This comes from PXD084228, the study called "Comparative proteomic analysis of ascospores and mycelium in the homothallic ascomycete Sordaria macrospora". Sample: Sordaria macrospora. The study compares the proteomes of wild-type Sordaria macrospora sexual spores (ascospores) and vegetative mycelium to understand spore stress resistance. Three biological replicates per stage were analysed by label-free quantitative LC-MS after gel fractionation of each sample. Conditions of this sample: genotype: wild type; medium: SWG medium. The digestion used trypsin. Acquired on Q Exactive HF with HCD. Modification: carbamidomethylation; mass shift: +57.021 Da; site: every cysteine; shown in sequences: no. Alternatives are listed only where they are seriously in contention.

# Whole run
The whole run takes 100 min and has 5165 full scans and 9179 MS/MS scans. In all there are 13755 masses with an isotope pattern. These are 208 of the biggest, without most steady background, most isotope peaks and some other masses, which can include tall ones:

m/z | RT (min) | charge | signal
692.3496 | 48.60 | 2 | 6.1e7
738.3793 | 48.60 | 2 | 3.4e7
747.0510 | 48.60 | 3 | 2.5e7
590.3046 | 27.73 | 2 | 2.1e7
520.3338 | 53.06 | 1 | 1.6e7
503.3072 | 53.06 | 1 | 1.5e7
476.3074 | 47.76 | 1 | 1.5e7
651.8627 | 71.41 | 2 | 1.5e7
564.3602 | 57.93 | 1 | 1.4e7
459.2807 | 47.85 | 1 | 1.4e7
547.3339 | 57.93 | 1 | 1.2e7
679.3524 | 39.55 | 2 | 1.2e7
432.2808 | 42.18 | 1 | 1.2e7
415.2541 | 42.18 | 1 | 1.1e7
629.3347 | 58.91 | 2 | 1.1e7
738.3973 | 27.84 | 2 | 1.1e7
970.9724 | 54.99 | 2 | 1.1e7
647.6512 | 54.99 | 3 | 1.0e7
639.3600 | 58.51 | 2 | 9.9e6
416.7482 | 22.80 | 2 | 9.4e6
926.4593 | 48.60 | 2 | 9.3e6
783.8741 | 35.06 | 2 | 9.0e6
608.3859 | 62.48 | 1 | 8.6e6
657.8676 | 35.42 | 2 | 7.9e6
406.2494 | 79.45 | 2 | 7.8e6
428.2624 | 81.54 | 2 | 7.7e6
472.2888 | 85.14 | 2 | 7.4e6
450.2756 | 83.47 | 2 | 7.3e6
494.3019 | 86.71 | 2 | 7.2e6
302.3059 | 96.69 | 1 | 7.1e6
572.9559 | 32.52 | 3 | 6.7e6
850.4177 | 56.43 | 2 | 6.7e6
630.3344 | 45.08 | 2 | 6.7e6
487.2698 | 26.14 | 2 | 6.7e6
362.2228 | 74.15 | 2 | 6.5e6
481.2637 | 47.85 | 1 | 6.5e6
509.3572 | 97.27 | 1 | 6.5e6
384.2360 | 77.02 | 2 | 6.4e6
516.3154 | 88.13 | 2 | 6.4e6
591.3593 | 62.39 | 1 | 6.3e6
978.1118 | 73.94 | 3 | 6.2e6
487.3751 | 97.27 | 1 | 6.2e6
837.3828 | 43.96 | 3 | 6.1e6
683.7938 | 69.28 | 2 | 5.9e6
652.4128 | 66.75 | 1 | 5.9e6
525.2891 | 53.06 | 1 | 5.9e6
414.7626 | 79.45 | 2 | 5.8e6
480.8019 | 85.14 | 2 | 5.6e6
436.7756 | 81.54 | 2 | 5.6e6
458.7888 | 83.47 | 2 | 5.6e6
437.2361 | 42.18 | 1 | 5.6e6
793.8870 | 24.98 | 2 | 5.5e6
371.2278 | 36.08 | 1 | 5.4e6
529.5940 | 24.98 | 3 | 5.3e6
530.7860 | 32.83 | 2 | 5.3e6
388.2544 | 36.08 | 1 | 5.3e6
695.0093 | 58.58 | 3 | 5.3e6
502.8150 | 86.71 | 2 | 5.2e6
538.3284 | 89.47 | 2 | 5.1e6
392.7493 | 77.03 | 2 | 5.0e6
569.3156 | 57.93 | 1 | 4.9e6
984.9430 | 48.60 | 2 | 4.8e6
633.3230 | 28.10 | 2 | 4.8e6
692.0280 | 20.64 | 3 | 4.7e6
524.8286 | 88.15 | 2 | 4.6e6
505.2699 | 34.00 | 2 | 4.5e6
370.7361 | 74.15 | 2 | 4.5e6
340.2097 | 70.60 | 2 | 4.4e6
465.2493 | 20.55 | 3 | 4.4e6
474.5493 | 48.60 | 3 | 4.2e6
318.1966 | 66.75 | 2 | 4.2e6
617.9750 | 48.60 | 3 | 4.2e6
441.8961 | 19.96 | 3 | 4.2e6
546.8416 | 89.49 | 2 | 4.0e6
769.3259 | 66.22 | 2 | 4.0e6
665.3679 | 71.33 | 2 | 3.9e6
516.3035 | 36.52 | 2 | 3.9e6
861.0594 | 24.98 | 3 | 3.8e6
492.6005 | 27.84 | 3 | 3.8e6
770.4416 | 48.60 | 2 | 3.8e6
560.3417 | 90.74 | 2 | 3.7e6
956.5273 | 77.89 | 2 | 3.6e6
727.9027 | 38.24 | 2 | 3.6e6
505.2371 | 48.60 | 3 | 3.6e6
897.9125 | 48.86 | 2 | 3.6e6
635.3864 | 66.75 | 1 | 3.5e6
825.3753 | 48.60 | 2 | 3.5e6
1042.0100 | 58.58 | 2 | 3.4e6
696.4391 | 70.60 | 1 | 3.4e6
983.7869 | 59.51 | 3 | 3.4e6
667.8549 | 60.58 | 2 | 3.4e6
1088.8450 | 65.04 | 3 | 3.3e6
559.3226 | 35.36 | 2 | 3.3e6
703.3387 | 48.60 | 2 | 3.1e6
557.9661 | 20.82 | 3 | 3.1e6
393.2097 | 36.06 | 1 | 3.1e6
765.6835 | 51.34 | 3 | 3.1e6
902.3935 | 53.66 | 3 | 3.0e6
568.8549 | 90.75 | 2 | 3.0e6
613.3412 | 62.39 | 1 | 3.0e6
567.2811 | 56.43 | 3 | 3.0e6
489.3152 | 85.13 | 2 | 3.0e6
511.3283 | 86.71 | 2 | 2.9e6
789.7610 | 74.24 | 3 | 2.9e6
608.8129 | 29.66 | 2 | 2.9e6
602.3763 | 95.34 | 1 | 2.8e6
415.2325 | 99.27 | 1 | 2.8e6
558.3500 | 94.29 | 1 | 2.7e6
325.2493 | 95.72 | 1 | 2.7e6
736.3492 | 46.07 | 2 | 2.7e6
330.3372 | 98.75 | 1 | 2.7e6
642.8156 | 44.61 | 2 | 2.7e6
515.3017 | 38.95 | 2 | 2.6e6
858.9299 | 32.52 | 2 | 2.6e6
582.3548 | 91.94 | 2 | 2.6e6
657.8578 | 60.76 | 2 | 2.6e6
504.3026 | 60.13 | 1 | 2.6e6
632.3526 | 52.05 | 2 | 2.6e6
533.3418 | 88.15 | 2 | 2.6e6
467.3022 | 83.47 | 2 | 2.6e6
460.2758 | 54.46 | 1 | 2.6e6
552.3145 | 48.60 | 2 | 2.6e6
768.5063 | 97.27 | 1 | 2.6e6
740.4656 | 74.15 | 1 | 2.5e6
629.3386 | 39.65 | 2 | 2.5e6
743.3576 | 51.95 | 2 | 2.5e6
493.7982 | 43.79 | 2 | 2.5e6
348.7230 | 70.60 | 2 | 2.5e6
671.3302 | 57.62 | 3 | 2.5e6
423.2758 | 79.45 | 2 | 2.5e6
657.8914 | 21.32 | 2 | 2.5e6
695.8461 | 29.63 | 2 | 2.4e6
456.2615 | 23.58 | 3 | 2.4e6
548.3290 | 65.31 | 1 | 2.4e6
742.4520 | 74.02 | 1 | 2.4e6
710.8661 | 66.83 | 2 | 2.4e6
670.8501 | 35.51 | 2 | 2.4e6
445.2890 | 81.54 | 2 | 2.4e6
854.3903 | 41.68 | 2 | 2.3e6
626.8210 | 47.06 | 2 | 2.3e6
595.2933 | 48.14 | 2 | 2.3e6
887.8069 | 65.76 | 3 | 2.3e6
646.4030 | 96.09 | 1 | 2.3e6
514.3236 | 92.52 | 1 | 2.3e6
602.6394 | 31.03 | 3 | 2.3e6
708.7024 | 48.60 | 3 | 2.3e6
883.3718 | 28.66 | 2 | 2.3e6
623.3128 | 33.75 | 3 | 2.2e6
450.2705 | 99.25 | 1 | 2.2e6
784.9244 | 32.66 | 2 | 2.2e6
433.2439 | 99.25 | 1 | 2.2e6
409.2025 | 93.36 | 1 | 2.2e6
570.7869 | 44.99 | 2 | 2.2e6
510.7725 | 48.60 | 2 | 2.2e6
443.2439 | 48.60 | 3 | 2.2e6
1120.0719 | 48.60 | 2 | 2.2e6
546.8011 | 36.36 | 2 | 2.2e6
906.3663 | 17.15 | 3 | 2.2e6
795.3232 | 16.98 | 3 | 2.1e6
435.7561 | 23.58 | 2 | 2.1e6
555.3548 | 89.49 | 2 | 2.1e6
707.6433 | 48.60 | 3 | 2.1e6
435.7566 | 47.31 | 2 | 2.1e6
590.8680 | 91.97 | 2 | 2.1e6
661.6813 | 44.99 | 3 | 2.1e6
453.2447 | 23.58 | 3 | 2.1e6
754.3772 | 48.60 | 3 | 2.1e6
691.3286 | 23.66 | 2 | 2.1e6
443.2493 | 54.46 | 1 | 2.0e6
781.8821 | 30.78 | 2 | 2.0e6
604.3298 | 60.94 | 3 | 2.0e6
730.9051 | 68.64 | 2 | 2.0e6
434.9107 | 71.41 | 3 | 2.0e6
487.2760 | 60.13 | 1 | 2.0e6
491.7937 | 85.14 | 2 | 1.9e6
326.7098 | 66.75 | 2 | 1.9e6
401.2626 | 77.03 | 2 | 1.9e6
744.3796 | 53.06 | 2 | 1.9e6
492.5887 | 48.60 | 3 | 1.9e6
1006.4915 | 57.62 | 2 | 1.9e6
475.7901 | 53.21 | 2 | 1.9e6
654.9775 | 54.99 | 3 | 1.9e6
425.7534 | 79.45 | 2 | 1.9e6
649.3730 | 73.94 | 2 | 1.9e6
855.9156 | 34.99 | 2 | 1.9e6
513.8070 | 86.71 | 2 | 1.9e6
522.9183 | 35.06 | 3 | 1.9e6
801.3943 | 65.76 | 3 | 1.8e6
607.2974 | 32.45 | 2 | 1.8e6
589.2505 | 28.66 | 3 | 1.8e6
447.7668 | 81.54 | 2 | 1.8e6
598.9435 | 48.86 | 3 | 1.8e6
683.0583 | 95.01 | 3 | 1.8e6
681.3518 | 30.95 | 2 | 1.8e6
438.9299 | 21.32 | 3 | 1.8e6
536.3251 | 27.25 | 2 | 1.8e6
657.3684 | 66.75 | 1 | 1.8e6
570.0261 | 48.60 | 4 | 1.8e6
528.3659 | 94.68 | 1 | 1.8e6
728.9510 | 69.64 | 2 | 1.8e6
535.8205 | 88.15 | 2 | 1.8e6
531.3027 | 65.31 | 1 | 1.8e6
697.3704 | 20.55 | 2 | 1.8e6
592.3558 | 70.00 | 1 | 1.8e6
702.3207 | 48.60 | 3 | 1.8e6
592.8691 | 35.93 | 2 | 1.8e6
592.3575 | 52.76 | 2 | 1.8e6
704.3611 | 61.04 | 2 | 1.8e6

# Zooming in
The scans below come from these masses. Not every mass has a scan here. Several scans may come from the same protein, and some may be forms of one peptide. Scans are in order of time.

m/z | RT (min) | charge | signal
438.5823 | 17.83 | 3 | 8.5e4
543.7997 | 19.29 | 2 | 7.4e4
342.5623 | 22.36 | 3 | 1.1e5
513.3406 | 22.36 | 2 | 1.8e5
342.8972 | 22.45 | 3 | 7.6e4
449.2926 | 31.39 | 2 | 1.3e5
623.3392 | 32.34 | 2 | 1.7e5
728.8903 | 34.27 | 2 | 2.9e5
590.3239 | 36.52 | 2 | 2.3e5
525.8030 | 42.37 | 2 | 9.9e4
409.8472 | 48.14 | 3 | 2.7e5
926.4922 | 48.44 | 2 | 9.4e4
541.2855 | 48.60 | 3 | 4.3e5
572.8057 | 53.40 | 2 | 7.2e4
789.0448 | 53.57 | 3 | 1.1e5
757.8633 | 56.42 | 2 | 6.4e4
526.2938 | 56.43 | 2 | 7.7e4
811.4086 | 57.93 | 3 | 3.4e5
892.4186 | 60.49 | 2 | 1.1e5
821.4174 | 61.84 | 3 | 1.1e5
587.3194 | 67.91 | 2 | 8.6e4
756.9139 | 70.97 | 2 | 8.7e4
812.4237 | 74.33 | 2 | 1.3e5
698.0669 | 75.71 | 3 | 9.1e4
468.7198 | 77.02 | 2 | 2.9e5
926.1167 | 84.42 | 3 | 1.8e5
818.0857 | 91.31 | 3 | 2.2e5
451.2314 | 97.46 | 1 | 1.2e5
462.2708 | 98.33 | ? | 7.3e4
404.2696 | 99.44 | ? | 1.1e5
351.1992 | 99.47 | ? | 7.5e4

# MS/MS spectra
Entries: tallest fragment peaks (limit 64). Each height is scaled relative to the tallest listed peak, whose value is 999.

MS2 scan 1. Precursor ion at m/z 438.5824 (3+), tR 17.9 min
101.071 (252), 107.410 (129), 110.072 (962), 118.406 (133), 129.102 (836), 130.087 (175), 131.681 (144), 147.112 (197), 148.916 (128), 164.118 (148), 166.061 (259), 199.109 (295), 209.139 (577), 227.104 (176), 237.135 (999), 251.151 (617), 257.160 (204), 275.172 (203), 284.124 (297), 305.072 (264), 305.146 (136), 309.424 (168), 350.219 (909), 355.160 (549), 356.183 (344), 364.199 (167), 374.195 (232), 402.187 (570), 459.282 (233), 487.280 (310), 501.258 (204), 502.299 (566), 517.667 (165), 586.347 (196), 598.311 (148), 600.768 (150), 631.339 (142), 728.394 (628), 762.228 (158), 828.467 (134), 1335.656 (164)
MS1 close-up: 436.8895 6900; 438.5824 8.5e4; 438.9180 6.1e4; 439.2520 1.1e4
Peak assignments: immonium Q = 101.071 | immonium H = 110.072 | y1-H2O = 129.102 | y1-NH3 = 130.087 | y1 = 147.112 | b2 = 251.151 | y2-H2O = 257.160 | y2 = 275.172 | internal-PEG = 284.124 | b3 = 350.219 | internal-PEGA = 355.160 | internal-HVH = 374.195 | a4 = 459.282 | b4 = 487.280 | y5 = 502.299 | b5 = 586.347 | y6 = 631.339 | y7 = 728.394
What it could be:
* IHVHVPEGAVQK	99%
From: Lon protease homolog, mitochondrial (PIM1, A0A8S9A5D7)

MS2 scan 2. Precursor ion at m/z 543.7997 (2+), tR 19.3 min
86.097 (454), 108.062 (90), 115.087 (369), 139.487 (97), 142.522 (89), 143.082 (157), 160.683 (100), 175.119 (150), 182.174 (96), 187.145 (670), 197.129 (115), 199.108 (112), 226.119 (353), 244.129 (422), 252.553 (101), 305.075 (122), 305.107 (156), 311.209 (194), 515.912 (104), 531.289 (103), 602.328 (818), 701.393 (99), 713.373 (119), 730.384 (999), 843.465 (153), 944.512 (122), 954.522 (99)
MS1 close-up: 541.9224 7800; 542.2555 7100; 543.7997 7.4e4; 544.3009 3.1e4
Peak assignments: immonium L/I = 86.097 | a2 = 115.087 | b2 = 143.082 | y1 = 175.119 | b3-H2O = 226.119 | b3 = 244.129 | y4 = 531.289 | y5 = 602.328 | y6 = 730.384 | y7 = 843.465 | y8 = 944.512
What it could be:
* AATIQANIER	99%
From: Ribosome quality control complex subunit 2 (SMACR_01600, A0A8S8ZWV0)

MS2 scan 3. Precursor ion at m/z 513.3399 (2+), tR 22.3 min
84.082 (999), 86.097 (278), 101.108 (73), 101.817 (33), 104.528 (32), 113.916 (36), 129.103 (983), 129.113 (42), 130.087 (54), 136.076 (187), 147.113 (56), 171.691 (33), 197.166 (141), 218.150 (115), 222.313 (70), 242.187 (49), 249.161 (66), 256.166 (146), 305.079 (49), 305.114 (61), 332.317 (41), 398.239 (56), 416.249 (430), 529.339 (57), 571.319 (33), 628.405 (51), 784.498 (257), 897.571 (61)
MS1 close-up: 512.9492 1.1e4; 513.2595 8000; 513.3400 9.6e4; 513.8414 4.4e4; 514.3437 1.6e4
Peak assignments: immonium K-NH3 = 84.082 | immonium L/I = 86.097 | a1 = 101.108 | y1-H2O = 129.103 | y1-NH3 = 130.087 | y1 = 147.113 | y2 = 218.150 | b2 = 242.187 | y5-H2O^2 = 256.166 | y4-H2O = 398.239 | y4 = 416.249 | y5 = 529.339 | y6 = 628.405 | y8 = 784.498 | y9 = 897.571
What it could be:
* KIGVVLPTAK	99%
From: Phosphoribosylformylglycinamidine synthase (SMACR_03769, A0A8S8ZIR4)

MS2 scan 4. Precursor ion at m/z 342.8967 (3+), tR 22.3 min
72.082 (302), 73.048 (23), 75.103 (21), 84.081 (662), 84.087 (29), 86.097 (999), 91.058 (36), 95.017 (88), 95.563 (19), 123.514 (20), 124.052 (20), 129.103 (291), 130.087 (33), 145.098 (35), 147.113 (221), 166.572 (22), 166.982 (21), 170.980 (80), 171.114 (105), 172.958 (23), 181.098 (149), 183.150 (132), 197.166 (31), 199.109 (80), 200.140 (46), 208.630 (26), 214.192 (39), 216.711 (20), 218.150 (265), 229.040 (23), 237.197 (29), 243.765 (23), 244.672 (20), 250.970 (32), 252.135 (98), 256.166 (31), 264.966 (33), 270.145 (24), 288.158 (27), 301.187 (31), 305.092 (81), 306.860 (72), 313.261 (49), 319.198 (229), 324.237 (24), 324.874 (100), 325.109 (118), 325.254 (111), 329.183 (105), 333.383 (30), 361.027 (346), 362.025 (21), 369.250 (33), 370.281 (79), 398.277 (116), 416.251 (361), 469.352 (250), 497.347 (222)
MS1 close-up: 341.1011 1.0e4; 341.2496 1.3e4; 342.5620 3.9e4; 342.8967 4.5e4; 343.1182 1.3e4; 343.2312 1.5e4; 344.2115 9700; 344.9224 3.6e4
Peak assignments: immonium V = 72.082 | immonium K-NH3 = 84.081 | immonium L/I = 86.097 | y1-H2O = 129.103 | y1-NH3 = 130.087 | y1 = 147.113 | internal-IG = 171.114 | internal-PT-H2O = 181.098 | internal-PT = 199.109 | y2-H2O = 200.140 | y4^2 = 208.630 | a2 = 214.192 | y2 = 218.150 | internal-PTA-H2O = 252.135 | y5-H2O^2 = 256.166 | internal-PTA = 270.145 | y3-H2O = 301.187 | y3 = 319.198 | internal-IGVV = 369.250 | a4 = 370.281 | b4 = 398.277 | y4 = 416.251 | a5 = 469.352 | b5 = 497.347
What it could be:
* KIGVVLPTAK selected as M+1	99%
From: Phosphoribosylformylglycinamidine synthase (SMACR_03769, A0A8S8ZIR4)

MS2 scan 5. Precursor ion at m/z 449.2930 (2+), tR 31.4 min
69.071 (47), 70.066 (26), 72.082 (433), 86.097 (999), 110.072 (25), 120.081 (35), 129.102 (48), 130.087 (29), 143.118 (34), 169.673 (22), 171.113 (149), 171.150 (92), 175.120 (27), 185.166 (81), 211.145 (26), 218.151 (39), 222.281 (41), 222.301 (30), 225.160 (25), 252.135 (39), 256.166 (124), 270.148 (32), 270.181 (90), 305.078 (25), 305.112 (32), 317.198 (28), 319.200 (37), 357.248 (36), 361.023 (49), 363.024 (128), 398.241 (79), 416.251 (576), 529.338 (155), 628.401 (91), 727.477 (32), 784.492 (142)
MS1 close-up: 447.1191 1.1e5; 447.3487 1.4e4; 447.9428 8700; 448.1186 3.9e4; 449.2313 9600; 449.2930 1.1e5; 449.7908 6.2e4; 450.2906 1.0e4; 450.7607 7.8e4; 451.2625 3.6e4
Compared with scan 3, the neutral mass is about 128.09 Da lighter. Shared peaks include scan 3's y2, y4, y5, y6 and y8.
Peak assignments: immonium P = 70.066 | immonium V = 72.082 | immonium L/I = 86.097 | y1-H2O = 129.102 | y1-NH3 = 130.087 | a2 = 143.118 | b2 = 171.113 | internal-LP = 211.145 | y2 = 218.151 | internal-PTA-H2O = 252.135 | y5-H2O^2 = 256.166 | internal-PTA = 270.148 | b3 = 270.181 | y3 = 319.200 | y4-H2O = 398.241 | y4 = 416.251 | y5 = 529.338 | y6 = 628.401 | y7 = 727.477 | y8 = 784.492
What it could be:
* IGVVLPTAK	99%
From: Phosphoribosylformylglycinamidine synthase (SMACR_03769, A0A8S8ZIR4)

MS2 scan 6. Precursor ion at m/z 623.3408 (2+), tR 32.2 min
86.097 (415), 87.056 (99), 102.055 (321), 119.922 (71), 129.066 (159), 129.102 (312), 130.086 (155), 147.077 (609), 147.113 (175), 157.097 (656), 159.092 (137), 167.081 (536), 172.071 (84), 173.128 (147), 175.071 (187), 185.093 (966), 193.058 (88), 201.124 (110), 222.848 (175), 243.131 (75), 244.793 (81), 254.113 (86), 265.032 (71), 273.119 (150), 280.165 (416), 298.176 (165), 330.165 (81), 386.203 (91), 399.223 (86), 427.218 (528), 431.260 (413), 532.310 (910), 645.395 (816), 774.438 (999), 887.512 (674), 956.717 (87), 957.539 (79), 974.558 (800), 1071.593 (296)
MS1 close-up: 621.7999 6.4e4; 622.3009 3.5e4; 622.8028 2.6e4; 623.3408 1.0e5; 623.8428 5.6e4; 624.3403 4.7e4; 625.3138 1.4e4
Peak assignments: immonium L/I = 86.097 | immonium N = 87.056 | immonium E = 102.055 | y1-H2O = 129.102 | y1-NH3 = 130.086 | a2 = 147.077 | y1 = 147.113 | internal-SP-CO = 157.097 | internal-SP-H2O = 167.081 | internal-GN = 172.071 | internal-SL-CO = 173.128 | b2 = 175.071 | internal-SP = 185.093 | internal-SL = 201.124 | b3-H2O = 254.113 | internal-TGN = 273.119 | internal-PSL-H2O = 280.165 | internal-PSL = 298.176 | internal-SLE = 330.165 | internal-ITGN = 386.203 | internal-PSLE = 427.218 | y4 = 431.260 | y5 = 532.310 | y6 = 645.395 | y7 = 774.438 | y8 = 887.512 | y9 = 974.558 | y10 = 1071.593
What it could be:
* SSPSLEITGNLK	99%
From: Lon protease homolog, mitochondrial (PIM1, A0A8S9A5D7)

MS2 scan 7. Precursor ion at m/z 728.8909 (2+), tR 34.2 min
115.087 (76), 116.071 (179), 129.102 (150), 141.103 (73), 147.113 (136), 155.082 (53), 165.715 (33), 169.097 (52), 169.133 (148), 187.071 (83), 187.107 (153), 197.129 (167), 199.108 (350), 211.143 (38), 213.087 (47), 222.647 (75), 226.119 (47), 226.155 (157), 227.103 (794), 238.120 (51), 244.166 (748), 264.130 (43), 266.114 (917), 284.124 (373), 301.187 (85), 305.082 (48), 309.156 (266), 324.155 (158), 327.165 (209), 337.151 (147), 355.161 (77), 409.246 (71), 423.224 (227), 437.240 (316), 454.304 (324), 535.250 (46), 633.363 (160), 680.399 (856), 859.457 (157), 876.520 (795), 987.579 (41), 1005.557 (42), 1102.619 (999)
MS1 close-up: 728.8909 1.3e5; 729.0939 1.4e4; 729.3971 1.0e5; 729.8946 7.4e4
Peak assignments: y1-H2O = 129.102 | internal-PA-CO = 141.103 | y1 = 147.113 | internal-GP = 155.082 | internal-PA = 169.097 | internal-PV-CO = 169.133 | b2 = 187.071 | internal-PV = 197.129 | internal-PE-CO = 199.108 | internal-PI = 211.143 | internal-GPA = 226.119 | y2-H2O = 226.155 | internal-PE = 227.103 | y2 = 244.166 | b3-H2O = 266.114 | b3 = 284.124 | internal-PEP = 324.155 | a4 = 327.165 | b4-H2O = 337.151 | b4 = 355.161 | internal-PEPV = 423.224 | internal-PEPI = 437.240 | y4 = 454.304 | internal-PVPEPI = 633.363 | y6 = 680.399 | y8 = 876.520 | y9 = 1005.557 | y10 = 1102.619
What it could be:
* EGPAPEPVPEPIPK	99%
From: Lon protease homolog, mitochondrial (PIM1, A0A8S9A5D7)

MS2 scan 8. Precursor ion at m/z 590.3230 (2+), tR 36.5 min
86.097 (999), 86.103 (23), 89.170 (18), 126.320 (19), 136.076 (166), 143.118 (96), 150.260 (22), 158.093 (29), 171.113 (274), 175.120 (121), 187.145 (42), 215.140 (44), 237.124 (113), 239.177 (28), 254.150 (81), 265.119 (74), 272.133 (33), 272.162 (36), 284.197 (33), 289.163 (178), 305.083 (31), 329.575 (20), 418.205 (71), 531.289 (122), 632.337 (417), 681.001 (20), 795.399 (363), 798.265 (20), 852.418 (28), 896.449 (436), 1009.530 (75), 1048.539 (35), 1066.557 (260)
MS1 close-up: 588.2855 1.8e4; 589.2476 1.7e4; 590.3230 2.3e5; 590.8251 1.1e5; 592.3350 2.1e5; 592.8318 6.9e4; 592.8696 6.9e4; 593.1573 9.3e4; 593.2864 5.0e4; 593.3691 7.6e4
Peak assignments: immonium L/I = 86.097 | immonium Y = 136.076 | a2 = 143.118 | y1-NH3 = 158.093 | b2 = 171.113 | y1 = 175.120 | internal-LT-CO = 187.145 | internal-LT = 215.140 | internal-TY-CO = 237.124 | internal-GLT-H2O = 254.150 | internal-TY = 265.119 | y2-NH3 = 272.133 | internal-GLT = 272.162 | b3 = 284.197 | y2 = 289.163 | y3 = 418.205 | y4 = 531.289 | y5 = 632.337 | y6 = 795.399 | y7 = 896.449 | y8 = 1009.530 | y9-H2O = 1048.539 | y9 = 1066.557
What it could be:
* IGLTYTLENR	99%
From: Ribosome quality control complex subunit 2 (SMACR_01600, A0A8S8ZWV0)

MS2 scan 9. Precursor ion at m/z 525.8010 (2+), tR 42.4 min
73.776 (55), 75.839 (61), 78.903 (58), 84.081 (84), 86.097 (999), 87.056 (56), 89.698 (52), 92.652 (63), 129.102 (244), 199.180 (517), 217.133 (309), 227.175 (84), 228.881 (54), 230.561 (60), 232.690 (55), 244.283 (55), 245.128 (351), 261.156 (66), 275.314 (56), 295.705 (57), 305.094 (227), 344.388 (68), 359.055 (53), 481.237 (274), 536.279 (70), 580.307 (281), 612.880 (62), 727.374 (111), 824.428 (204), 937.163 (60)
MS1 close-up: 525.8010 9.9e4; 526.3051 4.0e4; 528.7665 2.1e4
Peak assignments: immonium K-NH3 = 84.081 | immonium L/I = 86.097 | immonium N = 87.056 | y1-H2O = 129.102 | a2 = 199.180 | internal-PF-CO = 217.133 | b2 = 227.175 | internal-PF = 245.128 | y2 = 261.156 | y4 = 481.237 | y5 = 580.307 | y6 = 727.374 | y7 = 824.428
What it could be:
* ILPFVGYNK	99%
From: Ribosome quality control complex subunit 2 (SMACR_01600, A0A8S8ZWV0)

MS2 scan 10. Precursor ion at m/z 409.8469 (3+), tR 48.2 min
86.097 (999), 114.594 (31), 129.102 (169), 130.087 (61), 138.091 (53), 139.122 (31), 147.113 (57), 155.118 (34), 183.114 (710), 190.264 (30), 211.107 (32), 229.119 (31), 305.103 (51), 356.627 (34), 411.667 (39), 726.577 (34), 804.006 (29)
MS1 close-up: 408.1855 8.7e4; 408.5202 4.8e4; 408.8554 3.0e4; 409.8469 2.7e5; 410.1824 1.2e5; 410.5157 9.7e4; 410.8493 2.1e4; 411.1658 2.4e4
Peak assignments: -
What it could be: not identified

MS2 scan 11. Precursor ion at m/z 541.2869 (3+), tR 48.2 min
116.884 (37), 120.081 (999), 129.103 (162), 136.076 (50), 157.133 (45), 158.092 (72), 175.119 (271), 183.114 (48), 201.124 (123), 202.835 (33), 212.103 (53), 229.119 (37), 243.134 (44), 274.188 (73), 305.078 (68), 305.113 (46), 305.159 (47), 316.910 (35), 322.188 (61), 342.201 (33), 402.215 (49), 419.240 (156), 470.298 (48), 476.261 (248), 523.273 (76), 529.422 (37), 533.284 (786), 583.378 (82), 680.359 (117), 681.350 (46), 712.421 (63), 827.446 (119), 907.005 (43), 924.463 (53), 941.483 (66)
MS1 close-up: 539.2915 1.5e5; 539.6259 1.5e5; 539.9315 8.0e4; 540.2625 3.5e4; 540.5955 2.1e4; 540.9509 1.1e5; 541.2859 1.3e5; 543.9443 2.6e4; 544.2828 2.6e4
Peak assignments: -
What it could be: unidentified

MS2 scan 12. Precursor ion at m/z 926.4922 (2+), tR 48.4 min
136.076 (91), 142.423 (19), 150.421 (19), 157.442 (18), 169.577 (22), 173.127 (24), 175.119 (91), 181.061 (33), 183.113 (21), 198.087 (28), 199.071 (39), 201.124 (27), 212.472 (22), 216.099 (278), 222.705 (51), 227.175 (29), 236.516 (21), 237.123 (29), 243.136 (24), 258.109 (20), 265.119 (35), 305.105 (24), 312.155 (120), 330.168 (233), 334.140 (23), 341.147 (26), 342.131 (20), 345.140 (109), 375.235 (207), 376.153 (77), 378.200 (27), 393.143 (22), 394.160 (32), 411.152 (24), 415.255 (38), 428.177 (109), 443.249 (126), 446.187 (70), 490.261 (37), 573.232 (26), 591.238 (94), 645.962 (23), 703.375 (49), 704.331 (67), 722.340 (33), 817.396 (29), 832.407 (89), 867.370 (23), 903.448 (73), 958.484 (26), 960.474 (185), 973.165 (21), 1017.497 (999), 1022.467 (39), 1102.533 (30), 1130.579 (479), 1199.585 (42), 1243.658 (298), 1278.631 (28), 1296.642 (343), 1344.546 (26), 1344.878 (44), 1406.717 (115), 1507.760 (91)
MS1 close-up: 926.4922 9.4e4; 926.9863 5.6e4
Peak assignments: a2 = 173.127 | b2-H2O = 183.113 | b2 = 201.124 | b3-H2O = 312.155 | b3 = 330.168 | a4 = 415.255 | b4 = 443.249 | y10 = 958.484 | y12 = 1102.533 | y13 = 1199.585 | y14-H2O = 1278.631 | y14 = 1296.642
What it could be:
* LSELIPPGSPEAASLDGAK	90%
From: Lon protease homolog, mitochondrial (PIM1, A0A8S9A5D7)
Probably mixed in: SQETYLLGGAENVDSLR (2+, m/z 926.46): y1 = 175.119 | b2 = 216.099 | b3 = 345.140 | y3 = 375.235 | b4 = 446.187 | y4 = 490.261 | y6 = 703.375 | b6 = 722.340 | y8 = 903.448 | y9 = 960.474 | y10 = 1017.497 | y11 = 1130.579 | y12 = 1243.658

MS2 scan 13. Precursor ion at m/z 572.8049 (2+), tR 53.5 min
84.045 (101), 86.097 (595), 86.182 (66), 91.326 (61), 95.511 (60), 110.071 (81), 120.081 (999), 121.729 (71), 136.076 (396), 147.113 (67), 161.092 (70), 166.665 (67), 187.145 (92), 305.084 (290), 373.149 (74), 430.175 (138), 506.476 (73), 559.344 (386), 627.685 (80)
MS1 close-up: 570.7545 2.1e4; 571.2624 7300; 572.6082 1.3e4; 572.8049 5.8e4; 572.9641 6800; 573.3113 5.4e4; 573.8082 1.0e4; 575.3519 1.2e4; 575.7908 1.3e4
Peak assignments: a1 = 84.045 | immonium L/I = 86.097 | immonium F = 120.081 | y1 = 147.113 | b3 = 373.149 | b4 = 430.175 | y5 = 559.344
What it could be:
* (-17.03)-QNFGGVPTLTK	90%
From: Ribosome quality control complex subunit 2 (SMACR_01600, A0A8S8ZWV0)

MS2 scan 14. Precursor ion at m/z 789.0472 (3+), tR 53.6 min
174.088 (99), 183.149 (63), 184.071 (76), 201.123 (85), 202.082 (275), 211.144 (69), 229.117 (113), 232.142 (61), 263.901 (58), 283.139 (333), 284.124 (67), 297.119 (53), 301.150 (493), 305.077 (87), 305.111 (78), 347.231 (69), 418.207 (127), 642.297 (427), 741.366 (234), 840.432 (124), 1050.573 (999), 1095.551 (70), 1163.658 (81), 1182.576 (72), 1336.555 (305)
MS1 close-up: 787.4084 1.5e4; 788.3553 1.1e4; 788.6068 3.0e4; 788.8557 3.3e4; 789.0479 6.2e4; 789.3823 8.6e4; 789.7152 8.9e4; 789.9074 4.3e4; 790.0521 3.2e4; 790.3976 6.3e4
Peak assignments: a2 = 174.088 | internal-LP-CO = 183.149 | b2-H2O = 184.071 | internal-SL = 201.123 | b2 = 202.082 | internal-LP = 211.144 | y2 = 232.142 | b3-H2O = 283.139 | b3-NH3 = 284.124 | b3 = 301.150 | y4 = 418.207 | y6 = 642.297 | y7 = 741.366 | y8 = 840.432 | y10 = 1050.573 | y11 = 1163.658
What it could be:
* NSVFFN(+0.98)GM(+15.99)GGSSLPIVVSHGEGR	85%
From: Phosphoribosylformylglycinamidine synthase (SMACR_03769, A0A8S8ZIR4)

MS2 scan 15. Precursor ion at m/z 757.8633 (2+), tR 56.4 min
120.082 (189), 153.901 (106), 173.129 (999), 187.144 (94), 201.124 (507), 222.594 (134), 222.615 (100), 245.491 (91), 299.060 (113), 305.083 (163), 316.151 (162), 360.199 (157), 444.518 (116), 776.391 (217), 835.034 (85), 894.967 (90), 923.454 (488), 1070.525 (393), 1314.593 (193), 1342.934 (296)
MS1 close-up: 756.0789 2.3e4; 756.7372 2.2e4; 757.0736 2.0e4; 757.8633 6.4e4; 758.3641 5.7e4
Peak assignments: immonium F = 120.082 | a2 = 173.129 | b2 = 201.124 | b3 = 316.151 | y3 = 360.199 | y7 = 776.391 | y8 = 923.454 | y9 = 1070.525 | y11 = 1314.593
What it could be:
* TVDEFFSSLEGQR	99%
From: Ribosome quality control complex subunit 2 (SMACR_01600, A0A8S8ZWV0)

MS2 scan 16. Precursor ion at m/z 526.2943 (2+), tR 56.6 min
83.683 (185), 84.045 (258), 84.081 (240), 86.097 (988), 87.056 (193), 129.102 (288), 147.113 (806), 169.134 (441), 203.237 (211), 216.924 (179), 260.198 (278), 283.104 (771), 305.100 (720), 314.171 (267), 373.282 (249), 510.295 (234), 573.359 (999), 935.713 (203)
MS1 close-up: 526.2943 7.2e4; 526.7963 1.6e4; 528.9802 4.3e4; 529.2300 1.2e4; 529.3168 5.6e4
Peak assignments: a1 = 84.045 | immonium K-NH3 = 84.081 | immonium L/I = 86.097 | immonium N = 87.056 | y1-H2O = 129.102 | y1 = 147.113 | y2 = 260.198 | b3 = 283.104 | internal-AEI = 314.171 | y3 = 373.282 | internal-PVAEI = 510.295 | y5 = 573.359
What it could be:
* (-17.03)-QGNPVAEIIK	99%
From: Ribosome quality control complex subunit 2 (SMACR_01600, A0A8S8ZWV0)

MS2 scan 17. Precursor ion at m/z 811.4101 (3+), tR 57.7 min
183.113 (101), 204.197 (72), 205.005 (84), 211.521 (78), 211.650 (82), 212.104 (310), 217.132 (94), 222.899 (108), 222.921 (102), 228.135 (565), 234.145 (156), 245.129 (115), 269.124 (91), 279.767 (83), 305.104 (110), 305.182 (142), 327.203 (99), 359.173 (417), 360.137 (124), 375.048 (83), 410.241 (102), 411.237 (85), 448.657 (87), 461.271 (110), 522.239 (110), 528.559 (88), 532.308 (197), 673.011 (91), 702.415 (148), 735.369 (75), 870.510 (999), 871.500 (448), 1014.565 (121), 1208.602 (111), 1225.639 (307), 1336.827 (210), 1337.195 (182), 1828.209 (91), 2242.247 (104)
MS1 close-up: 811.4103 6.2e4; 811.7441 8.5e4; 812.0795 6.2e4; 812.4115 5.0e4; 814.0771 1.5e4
Peak assignments: internal-NP = 212.104 | internal-PF-CO = 217.132 | b2 = 228.135 | y2 = 234.145 | internal-PF = 245.129 | internal-PNG = 269.124 | y3 = 305.182 | b3 = 327.203 | internal-PFN = 359.173 | b4-H2O = 410.241 | y5 = 461.271 | internal-YPFN = 522.239 | y6 = 532.308 | y8 = 702.415 | y16-NH3^2 = 735.369 | y10 = 870.510 | y12 = 1014.565
What it could be:
* LNVTEEYPFNPNGSPAGIAGVASK	90%
From: Phosphoribosylformylglycinamidine synthase (SMACR_03769, A0A8S8ZIR4)

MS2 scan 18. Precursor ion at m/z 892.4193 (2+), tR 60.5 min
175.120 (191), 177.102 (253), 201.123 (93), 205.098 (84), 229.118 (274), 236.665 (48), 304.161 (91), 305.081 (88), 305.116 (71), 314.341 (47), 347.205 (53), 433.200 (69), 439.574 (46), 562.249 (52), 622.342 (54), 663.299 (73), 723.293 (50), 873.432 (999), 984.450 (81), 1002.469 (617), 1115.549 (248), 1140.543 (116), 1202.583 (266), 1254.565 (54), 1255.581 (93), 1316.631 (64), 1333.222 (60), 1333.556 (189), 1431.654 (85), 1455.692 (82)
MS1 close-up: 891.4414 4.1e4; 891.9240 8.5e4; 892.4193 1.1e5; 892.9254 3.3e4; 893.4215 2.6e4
Peak assignments: y1 = 175.120 | a2 = 177.102 | internal-SI = 201.123 | b2 = 205.098 | y2 = 304.161 | y3 = 433.200 | y4 = 562.249 | y5 = 663.299 | y7 = 873.432 | y8-H2O = 984.450 | y8 = 1002.469 | y9 = 1115.549 | y10 = 1202.583 | y11 = 1316.631 | y12 = 1431.654
What it could be:
* GFFDNSIEPLTEEER selected as M+1	99%
From: Lon protease homolog, mitochondrial (PIM1, A0A8S9A5D7)

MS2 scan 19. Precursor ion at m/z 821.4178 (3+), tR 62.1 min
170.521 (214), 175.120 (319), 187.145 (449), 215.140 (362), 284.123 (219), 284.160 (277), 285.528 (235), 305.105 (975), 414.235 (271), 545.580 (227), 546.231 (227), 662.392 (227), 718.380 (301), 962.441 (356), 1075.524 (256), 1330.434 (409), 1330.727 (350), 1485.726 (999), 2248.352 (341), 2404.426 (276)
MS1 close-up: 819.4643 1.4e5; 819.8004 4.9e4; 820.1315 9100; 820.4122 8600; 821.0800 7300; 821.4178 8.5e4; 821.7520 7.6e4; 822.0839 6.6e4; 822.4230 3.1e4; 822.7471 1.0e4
Peak assignments: y1 = 175.120 | a2 = 187.145 | b2 = 215.140 | b3-H2O = 284.160 | internal-PSTK = 414.235 | y6 = 718.380 | y8 = 962.441 | y9 = 1075.524 | y13 = 1485.726
What it could be:
* LTSFDPSTKPAEILEDDSLLDR	90%
From: Ribosome quality control complex subunit 2 (SMACR_01600, A0A8S8ZWV0)

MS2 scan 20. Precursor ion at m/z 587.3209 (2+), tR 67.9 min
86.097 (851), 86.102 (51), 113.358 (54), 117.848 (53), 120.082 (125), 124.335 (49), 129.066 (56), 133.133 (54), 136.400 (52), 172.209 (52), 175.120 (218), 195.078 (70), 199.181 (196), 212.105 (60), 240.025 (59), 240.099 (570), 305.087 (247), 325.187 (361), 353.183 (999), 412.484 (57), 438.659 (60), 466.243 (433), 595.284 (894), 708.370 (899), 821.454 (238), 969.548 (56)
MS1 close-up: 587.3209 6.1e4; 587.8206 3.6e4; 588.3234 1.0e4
Peak assignments: immonium L/I = 86.097 | immonium F = 120.082 | y1 = 175.120 | a2 = 212.105 | b2 = 240.099 | a3 = 325.187 | b3 = 353.183 | y4 = 466.243 | y5 = 595.284 | y6 = 708.370 | y7 = 821.454
What it could be:
* (-17.03)-QQLLIESGFR	99%
From: Ribosome quality control complex subunit 2 (SMACR_01600, A0A8S8ZWV0)

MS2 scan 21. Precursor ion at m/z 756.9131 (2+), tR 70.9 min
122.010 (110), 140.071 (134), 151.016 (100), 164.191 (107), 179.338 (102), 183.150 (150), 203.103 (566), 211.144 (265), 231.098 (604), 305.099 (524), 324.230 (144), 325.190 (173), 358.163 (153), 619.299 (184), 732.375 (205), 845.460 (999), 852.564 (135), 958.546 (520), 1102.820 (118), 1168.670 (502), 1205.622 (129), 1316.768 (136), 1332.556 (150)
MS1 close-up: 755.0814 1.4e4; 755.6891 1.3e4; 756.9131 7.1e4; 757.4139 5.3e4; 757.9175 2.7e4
Peak assignments: internal-PL-CO = 183.150 | a2 = 203.103 | internal-PL = 211.144 | b2 = 231.098 | internal-PLI = 324.230 | internal-NPL = 325.190 | internal-IDE = 358.163 | y5 = 619.299 | y6 = 732.375 | y7 = 845.460 | y8 = 958.546 | y10 = 1168.670
What it could be:
* TENPLILIDEIDK	99%
From: Lon protease homolog, mitochondrial (PIM1, A0A8S9A5D7)

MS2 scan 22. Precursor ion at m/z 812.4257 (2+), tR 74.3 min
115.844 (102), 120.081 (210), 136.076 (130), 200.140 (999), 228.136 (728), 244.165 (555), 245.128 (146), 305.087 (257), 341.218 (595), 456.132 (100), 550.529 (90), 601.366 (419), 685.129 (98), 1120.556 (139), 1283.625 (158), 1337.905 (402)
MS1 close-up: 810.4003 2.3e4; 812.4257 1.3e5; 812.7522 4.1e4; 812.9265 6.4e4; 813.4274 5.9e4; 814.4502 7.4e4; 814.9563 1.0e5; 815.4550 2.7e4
Peak assignments: immonium F = 120.081 | immonium Y = 136.076 | a2 = 200.140 | b2 = 228.136 | y2 = 244.165 | internal-PF = 245.128 | b3 = 341.218 | y5 = 601.366 | y9 = 1120.556 | y10 = 1283.625
What it could be:
* NLLYEDFQPFLPK	90%
From: Ribosome quality control complex subunit 2 (SMACR_01600, A0A8S8ZWV0)

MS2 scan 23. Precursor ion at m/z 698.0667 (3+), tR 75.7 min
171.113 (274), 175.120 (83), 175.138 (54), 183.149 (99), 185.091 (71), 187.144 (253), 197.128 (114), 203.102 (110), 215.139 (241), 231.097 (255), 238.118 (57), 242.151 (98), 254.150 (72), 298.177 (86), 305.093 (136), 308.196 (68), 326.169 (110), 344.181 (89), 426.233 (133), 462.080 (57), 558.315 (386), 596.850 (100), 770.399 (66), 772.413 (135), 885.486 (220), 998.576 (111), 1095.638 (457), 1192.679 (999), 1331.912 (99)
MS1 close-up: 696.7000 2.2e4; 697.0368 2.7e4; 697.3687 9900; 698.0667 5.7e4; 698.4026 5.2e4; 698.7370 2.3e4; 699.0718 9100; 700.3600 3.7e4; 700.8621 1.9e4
Peak assignments: b2 = 171.113 | y1 = 175.120 | internal-TT-H2O = 185.091 | internal-TI-CO = 187.144 | internal-TI-H2O = 197.128 | internal-TT = 203.102 | internal-TI = 215.139 | internal-TE = 231.097 | b3 = 242.151 | internal-LPP = 308.196 | internal-ITE-H2O = 326.169 | internal-ITE = 344.181 | b5-H2O = 426.233 | y4 = 558.315 | y10^2 = 596.850 | y6 = 772.413 | y7 = 885.486 | y8 = 998.576 | y9 = 1095.638 | y10 = 1192.679
What it could be:
* GLATTITELPPILVDHVFR	99%
From: Ribosome quality control complex subunit 2 (SMACR_01600, A0A8S8ZWV0)

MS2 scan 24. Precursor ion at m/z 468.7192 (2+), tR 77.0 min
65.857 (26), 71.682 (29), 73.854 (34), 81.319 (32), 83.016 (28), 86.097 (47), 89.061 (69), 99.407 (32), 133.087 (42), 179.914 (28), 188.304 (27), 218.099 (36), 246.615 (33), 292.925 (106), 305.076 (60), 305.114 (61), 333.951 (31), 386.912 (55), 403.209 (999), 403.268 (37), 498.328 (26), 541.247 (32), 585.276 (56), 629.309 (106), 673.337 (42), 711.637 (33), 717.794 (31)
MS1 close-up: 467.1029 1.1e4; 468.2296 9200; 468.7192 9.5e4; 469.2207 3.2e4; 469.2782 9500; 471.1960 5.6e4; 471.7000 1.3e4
Peak assignments: -
What it could be: not identified

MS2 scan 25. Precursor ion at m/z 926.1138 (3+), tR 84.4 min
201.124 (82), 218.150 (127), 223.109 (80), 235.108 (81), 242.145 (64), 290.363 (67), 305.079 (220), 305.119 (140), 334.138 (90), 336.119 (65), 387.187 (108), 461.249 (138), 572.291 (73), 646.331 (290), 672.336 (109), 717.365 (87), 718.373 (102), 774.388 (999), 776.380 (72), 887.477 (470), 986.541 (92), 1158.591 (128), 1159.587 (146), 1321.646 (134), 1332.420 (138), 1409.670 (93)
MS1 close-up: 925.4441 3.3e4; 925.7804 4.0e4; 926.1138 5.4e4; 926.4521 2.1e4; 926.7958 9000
Peak assignments: b2 = 201.124 | y2 = 218.150 | internal-FS = 235.108 | internal-ADF = 334.138 | internal-YGD = 336.119 | b4 = 387.187 | y4 = 461.249 | y6 = 646.331 | b7-H2O = 672.336 | y7 = 717.365 | y7 isotope = 718.373 | y8 = 774.388 | y9 = 887.477 | y10 = 986.541 | y12 = 1158.591 | y12 isotope = 1159.587 | y13 = 1321.646
What it could be:
* SLADFVGLAACGGFSYGDVLGAGQGWAK selected as M+2	90%
From: Phosphoribosylformylglycinamidine synthase (SMACR_03769, A0A8S8ZIR4)

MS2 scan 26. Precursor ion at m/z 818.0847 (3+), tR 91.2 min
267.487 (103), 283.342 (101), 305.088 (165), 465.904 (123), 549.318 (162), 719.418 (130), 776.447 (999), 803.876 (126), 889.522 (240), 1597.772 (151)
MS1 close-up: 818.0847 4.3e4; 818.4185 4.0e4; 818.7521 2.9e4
Peak assignments: y4 = 549.318 | y6 = 719.418 | y7 = 776.447 | y8 = 889.522
What it could be:
* SGSLADLTDALFNEELGAVFQVR	60%
From: Phosphoribosylformylglycinamidine synthase (SMACR_03769, A0A8S8ZIR4), if the peptide is right

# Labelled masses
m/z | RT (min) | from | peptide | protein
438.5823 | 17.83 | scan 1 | IHVHVPEGAVQK | PIM1
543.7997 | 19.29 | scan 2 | AATIQANIER | Ribosome quality control complex subunit 2 (A0A8S8ZWV0)
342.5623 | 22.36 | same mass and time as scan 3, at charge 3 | KIGVVLPTAK | Phosphoribosylformylglycinamidine synthase (A0A8S8ZIR4)
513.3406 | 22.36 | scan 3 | KIGVVLPTAK | Phosphoribosylformylglycinamidine synthase (A0A8S8ZIR4)
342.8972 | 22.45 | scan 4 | KIGVVLPTAK selected as M+1 | Phosphoribosylformylglycinamidine synthase (A0A8S8ZIR4)
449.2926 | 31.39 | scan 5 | IGVVLPTAK | Phosphoribosylformylglycinamidine synthase (A0A8S8ZIR4)
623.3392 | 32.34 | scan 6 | SSPSLEITGNLK | PIM1
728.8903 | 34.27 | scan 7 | EGPAPEPVPEPIPK | PIM1
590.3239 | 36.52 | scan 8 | IGLTYTLENR | Ribosome quality control complex subunit 2 (A0A8S8ZWV0)
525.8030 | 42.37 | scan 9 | ILPFVGYNK | Ribosome quality control complex subunit 2 (A0A8S8ZWV0)
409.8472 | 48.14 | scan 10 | unassigned | -
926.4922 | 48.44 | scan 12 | LSELIPPGSPEAASLDGAK | PIM1
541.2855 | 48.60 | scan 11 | unassigned | -
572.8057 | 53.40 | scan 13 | (-17.03)-QNFGGVPTLTK | Ribosome quality control complex subunit 2 (A0A8S8ZWV0)
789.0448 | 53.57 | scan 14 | NSVFFN(+0.98)GM(+15.99)GGSSLPIVVSHGEGR | Phosphoribosylformylglycinamidine synthase (A0A8S8ZIR4)
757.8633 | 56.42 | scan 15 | TVDEFFSSLEGQR | Ribosome quality control complex subunit 2 (A0A8S8ZWV0)
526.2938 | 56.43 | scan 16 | (-17.03)-QGNPVAEIIK | Ribosome quality control complex subunit 2 (A0A8S8ZWV0)
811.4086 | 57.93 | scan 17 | LNVTEEYPFNPNGSPAGIAGVASK | Phosphoribosylformylglycinamidine synthase (A0A8S8ZIR4)
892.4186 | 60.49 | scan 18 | GFFDNSIEPLTEEER selected as M+1 | PIM1
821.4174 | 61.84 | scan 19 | LTSFDPSTKPAEILEDDSLLDR | Ribosome quality control complex subunit 2 (A0A8S8ZWV0)
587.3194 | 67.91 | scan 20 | (-17.03)-QQLLIESGFR | Ribosome quality control complex subunit 2 (A0A8S8ZWV0)
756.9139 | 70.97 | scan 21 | TENPLILIDEIDK | PIM1
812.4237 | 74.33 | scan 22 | NLLYEDFQPFLPK | Ribosome quality control complex subunit 2 (A0A8S8ZWV0)
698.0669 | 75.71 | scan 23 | GLATTITELPPILVDHVFR | Ribosome quality control complex subunit 2 (A0A8S8ZWV0)
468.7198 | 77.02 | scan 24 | likely an ethoxylated polymer, one of a series with steps of C2H4O | -
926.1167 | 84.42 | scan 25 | SLADFVGLAACGGFSYGDVLGAGQGWAK selected as M+2 | Phosphoribosylformylglycinamidine synthase (A0A8S8ZIR4)
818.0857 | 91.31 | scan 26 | SGSLADLTDALFNEELGAVFQVR (uncertain) | Phosphoribosylformylglycinamidine synthase (A0A8S8ZIR4), if the peptide is right
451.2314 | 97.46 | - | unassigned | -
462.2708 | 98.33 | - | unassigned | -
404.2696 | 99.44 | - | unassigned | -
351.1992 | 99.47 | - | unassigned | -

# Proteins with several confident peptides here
- Scans 1, 6, 7, 12, 18 and 21: 6 peptides of Lon protease homolog, mitochondrial (PIM1, A0A8S9A5D7). These scans cover residues 69-83, 263-295, 652-664, 923-934 and 967-978 of its 1105 residues.
- Scans 2, 8, 9, 13, 15, 16, 19, 20, 22 and 23: 10 peptides of Ribosome quality control complex subunit 2 (SMACR_01600, A0A8S8ZWV0). These scans cover residues 48-57, 147-167, 202-242, 292-304, 314-335, 376-385 and 416-425 of its 1086 residues.
- Scans 3, 4, 5, 14, 17 and 25: 5 peptides of Phosphoribosylformylglycinamidine synthase (SMACR_03769, A0A8S8ZIR4). These scans cover residues 1002-1011, 1135-1162, 1236-1258 and 1285-1308 of its 1357 residues. Scan 26 may belong here too.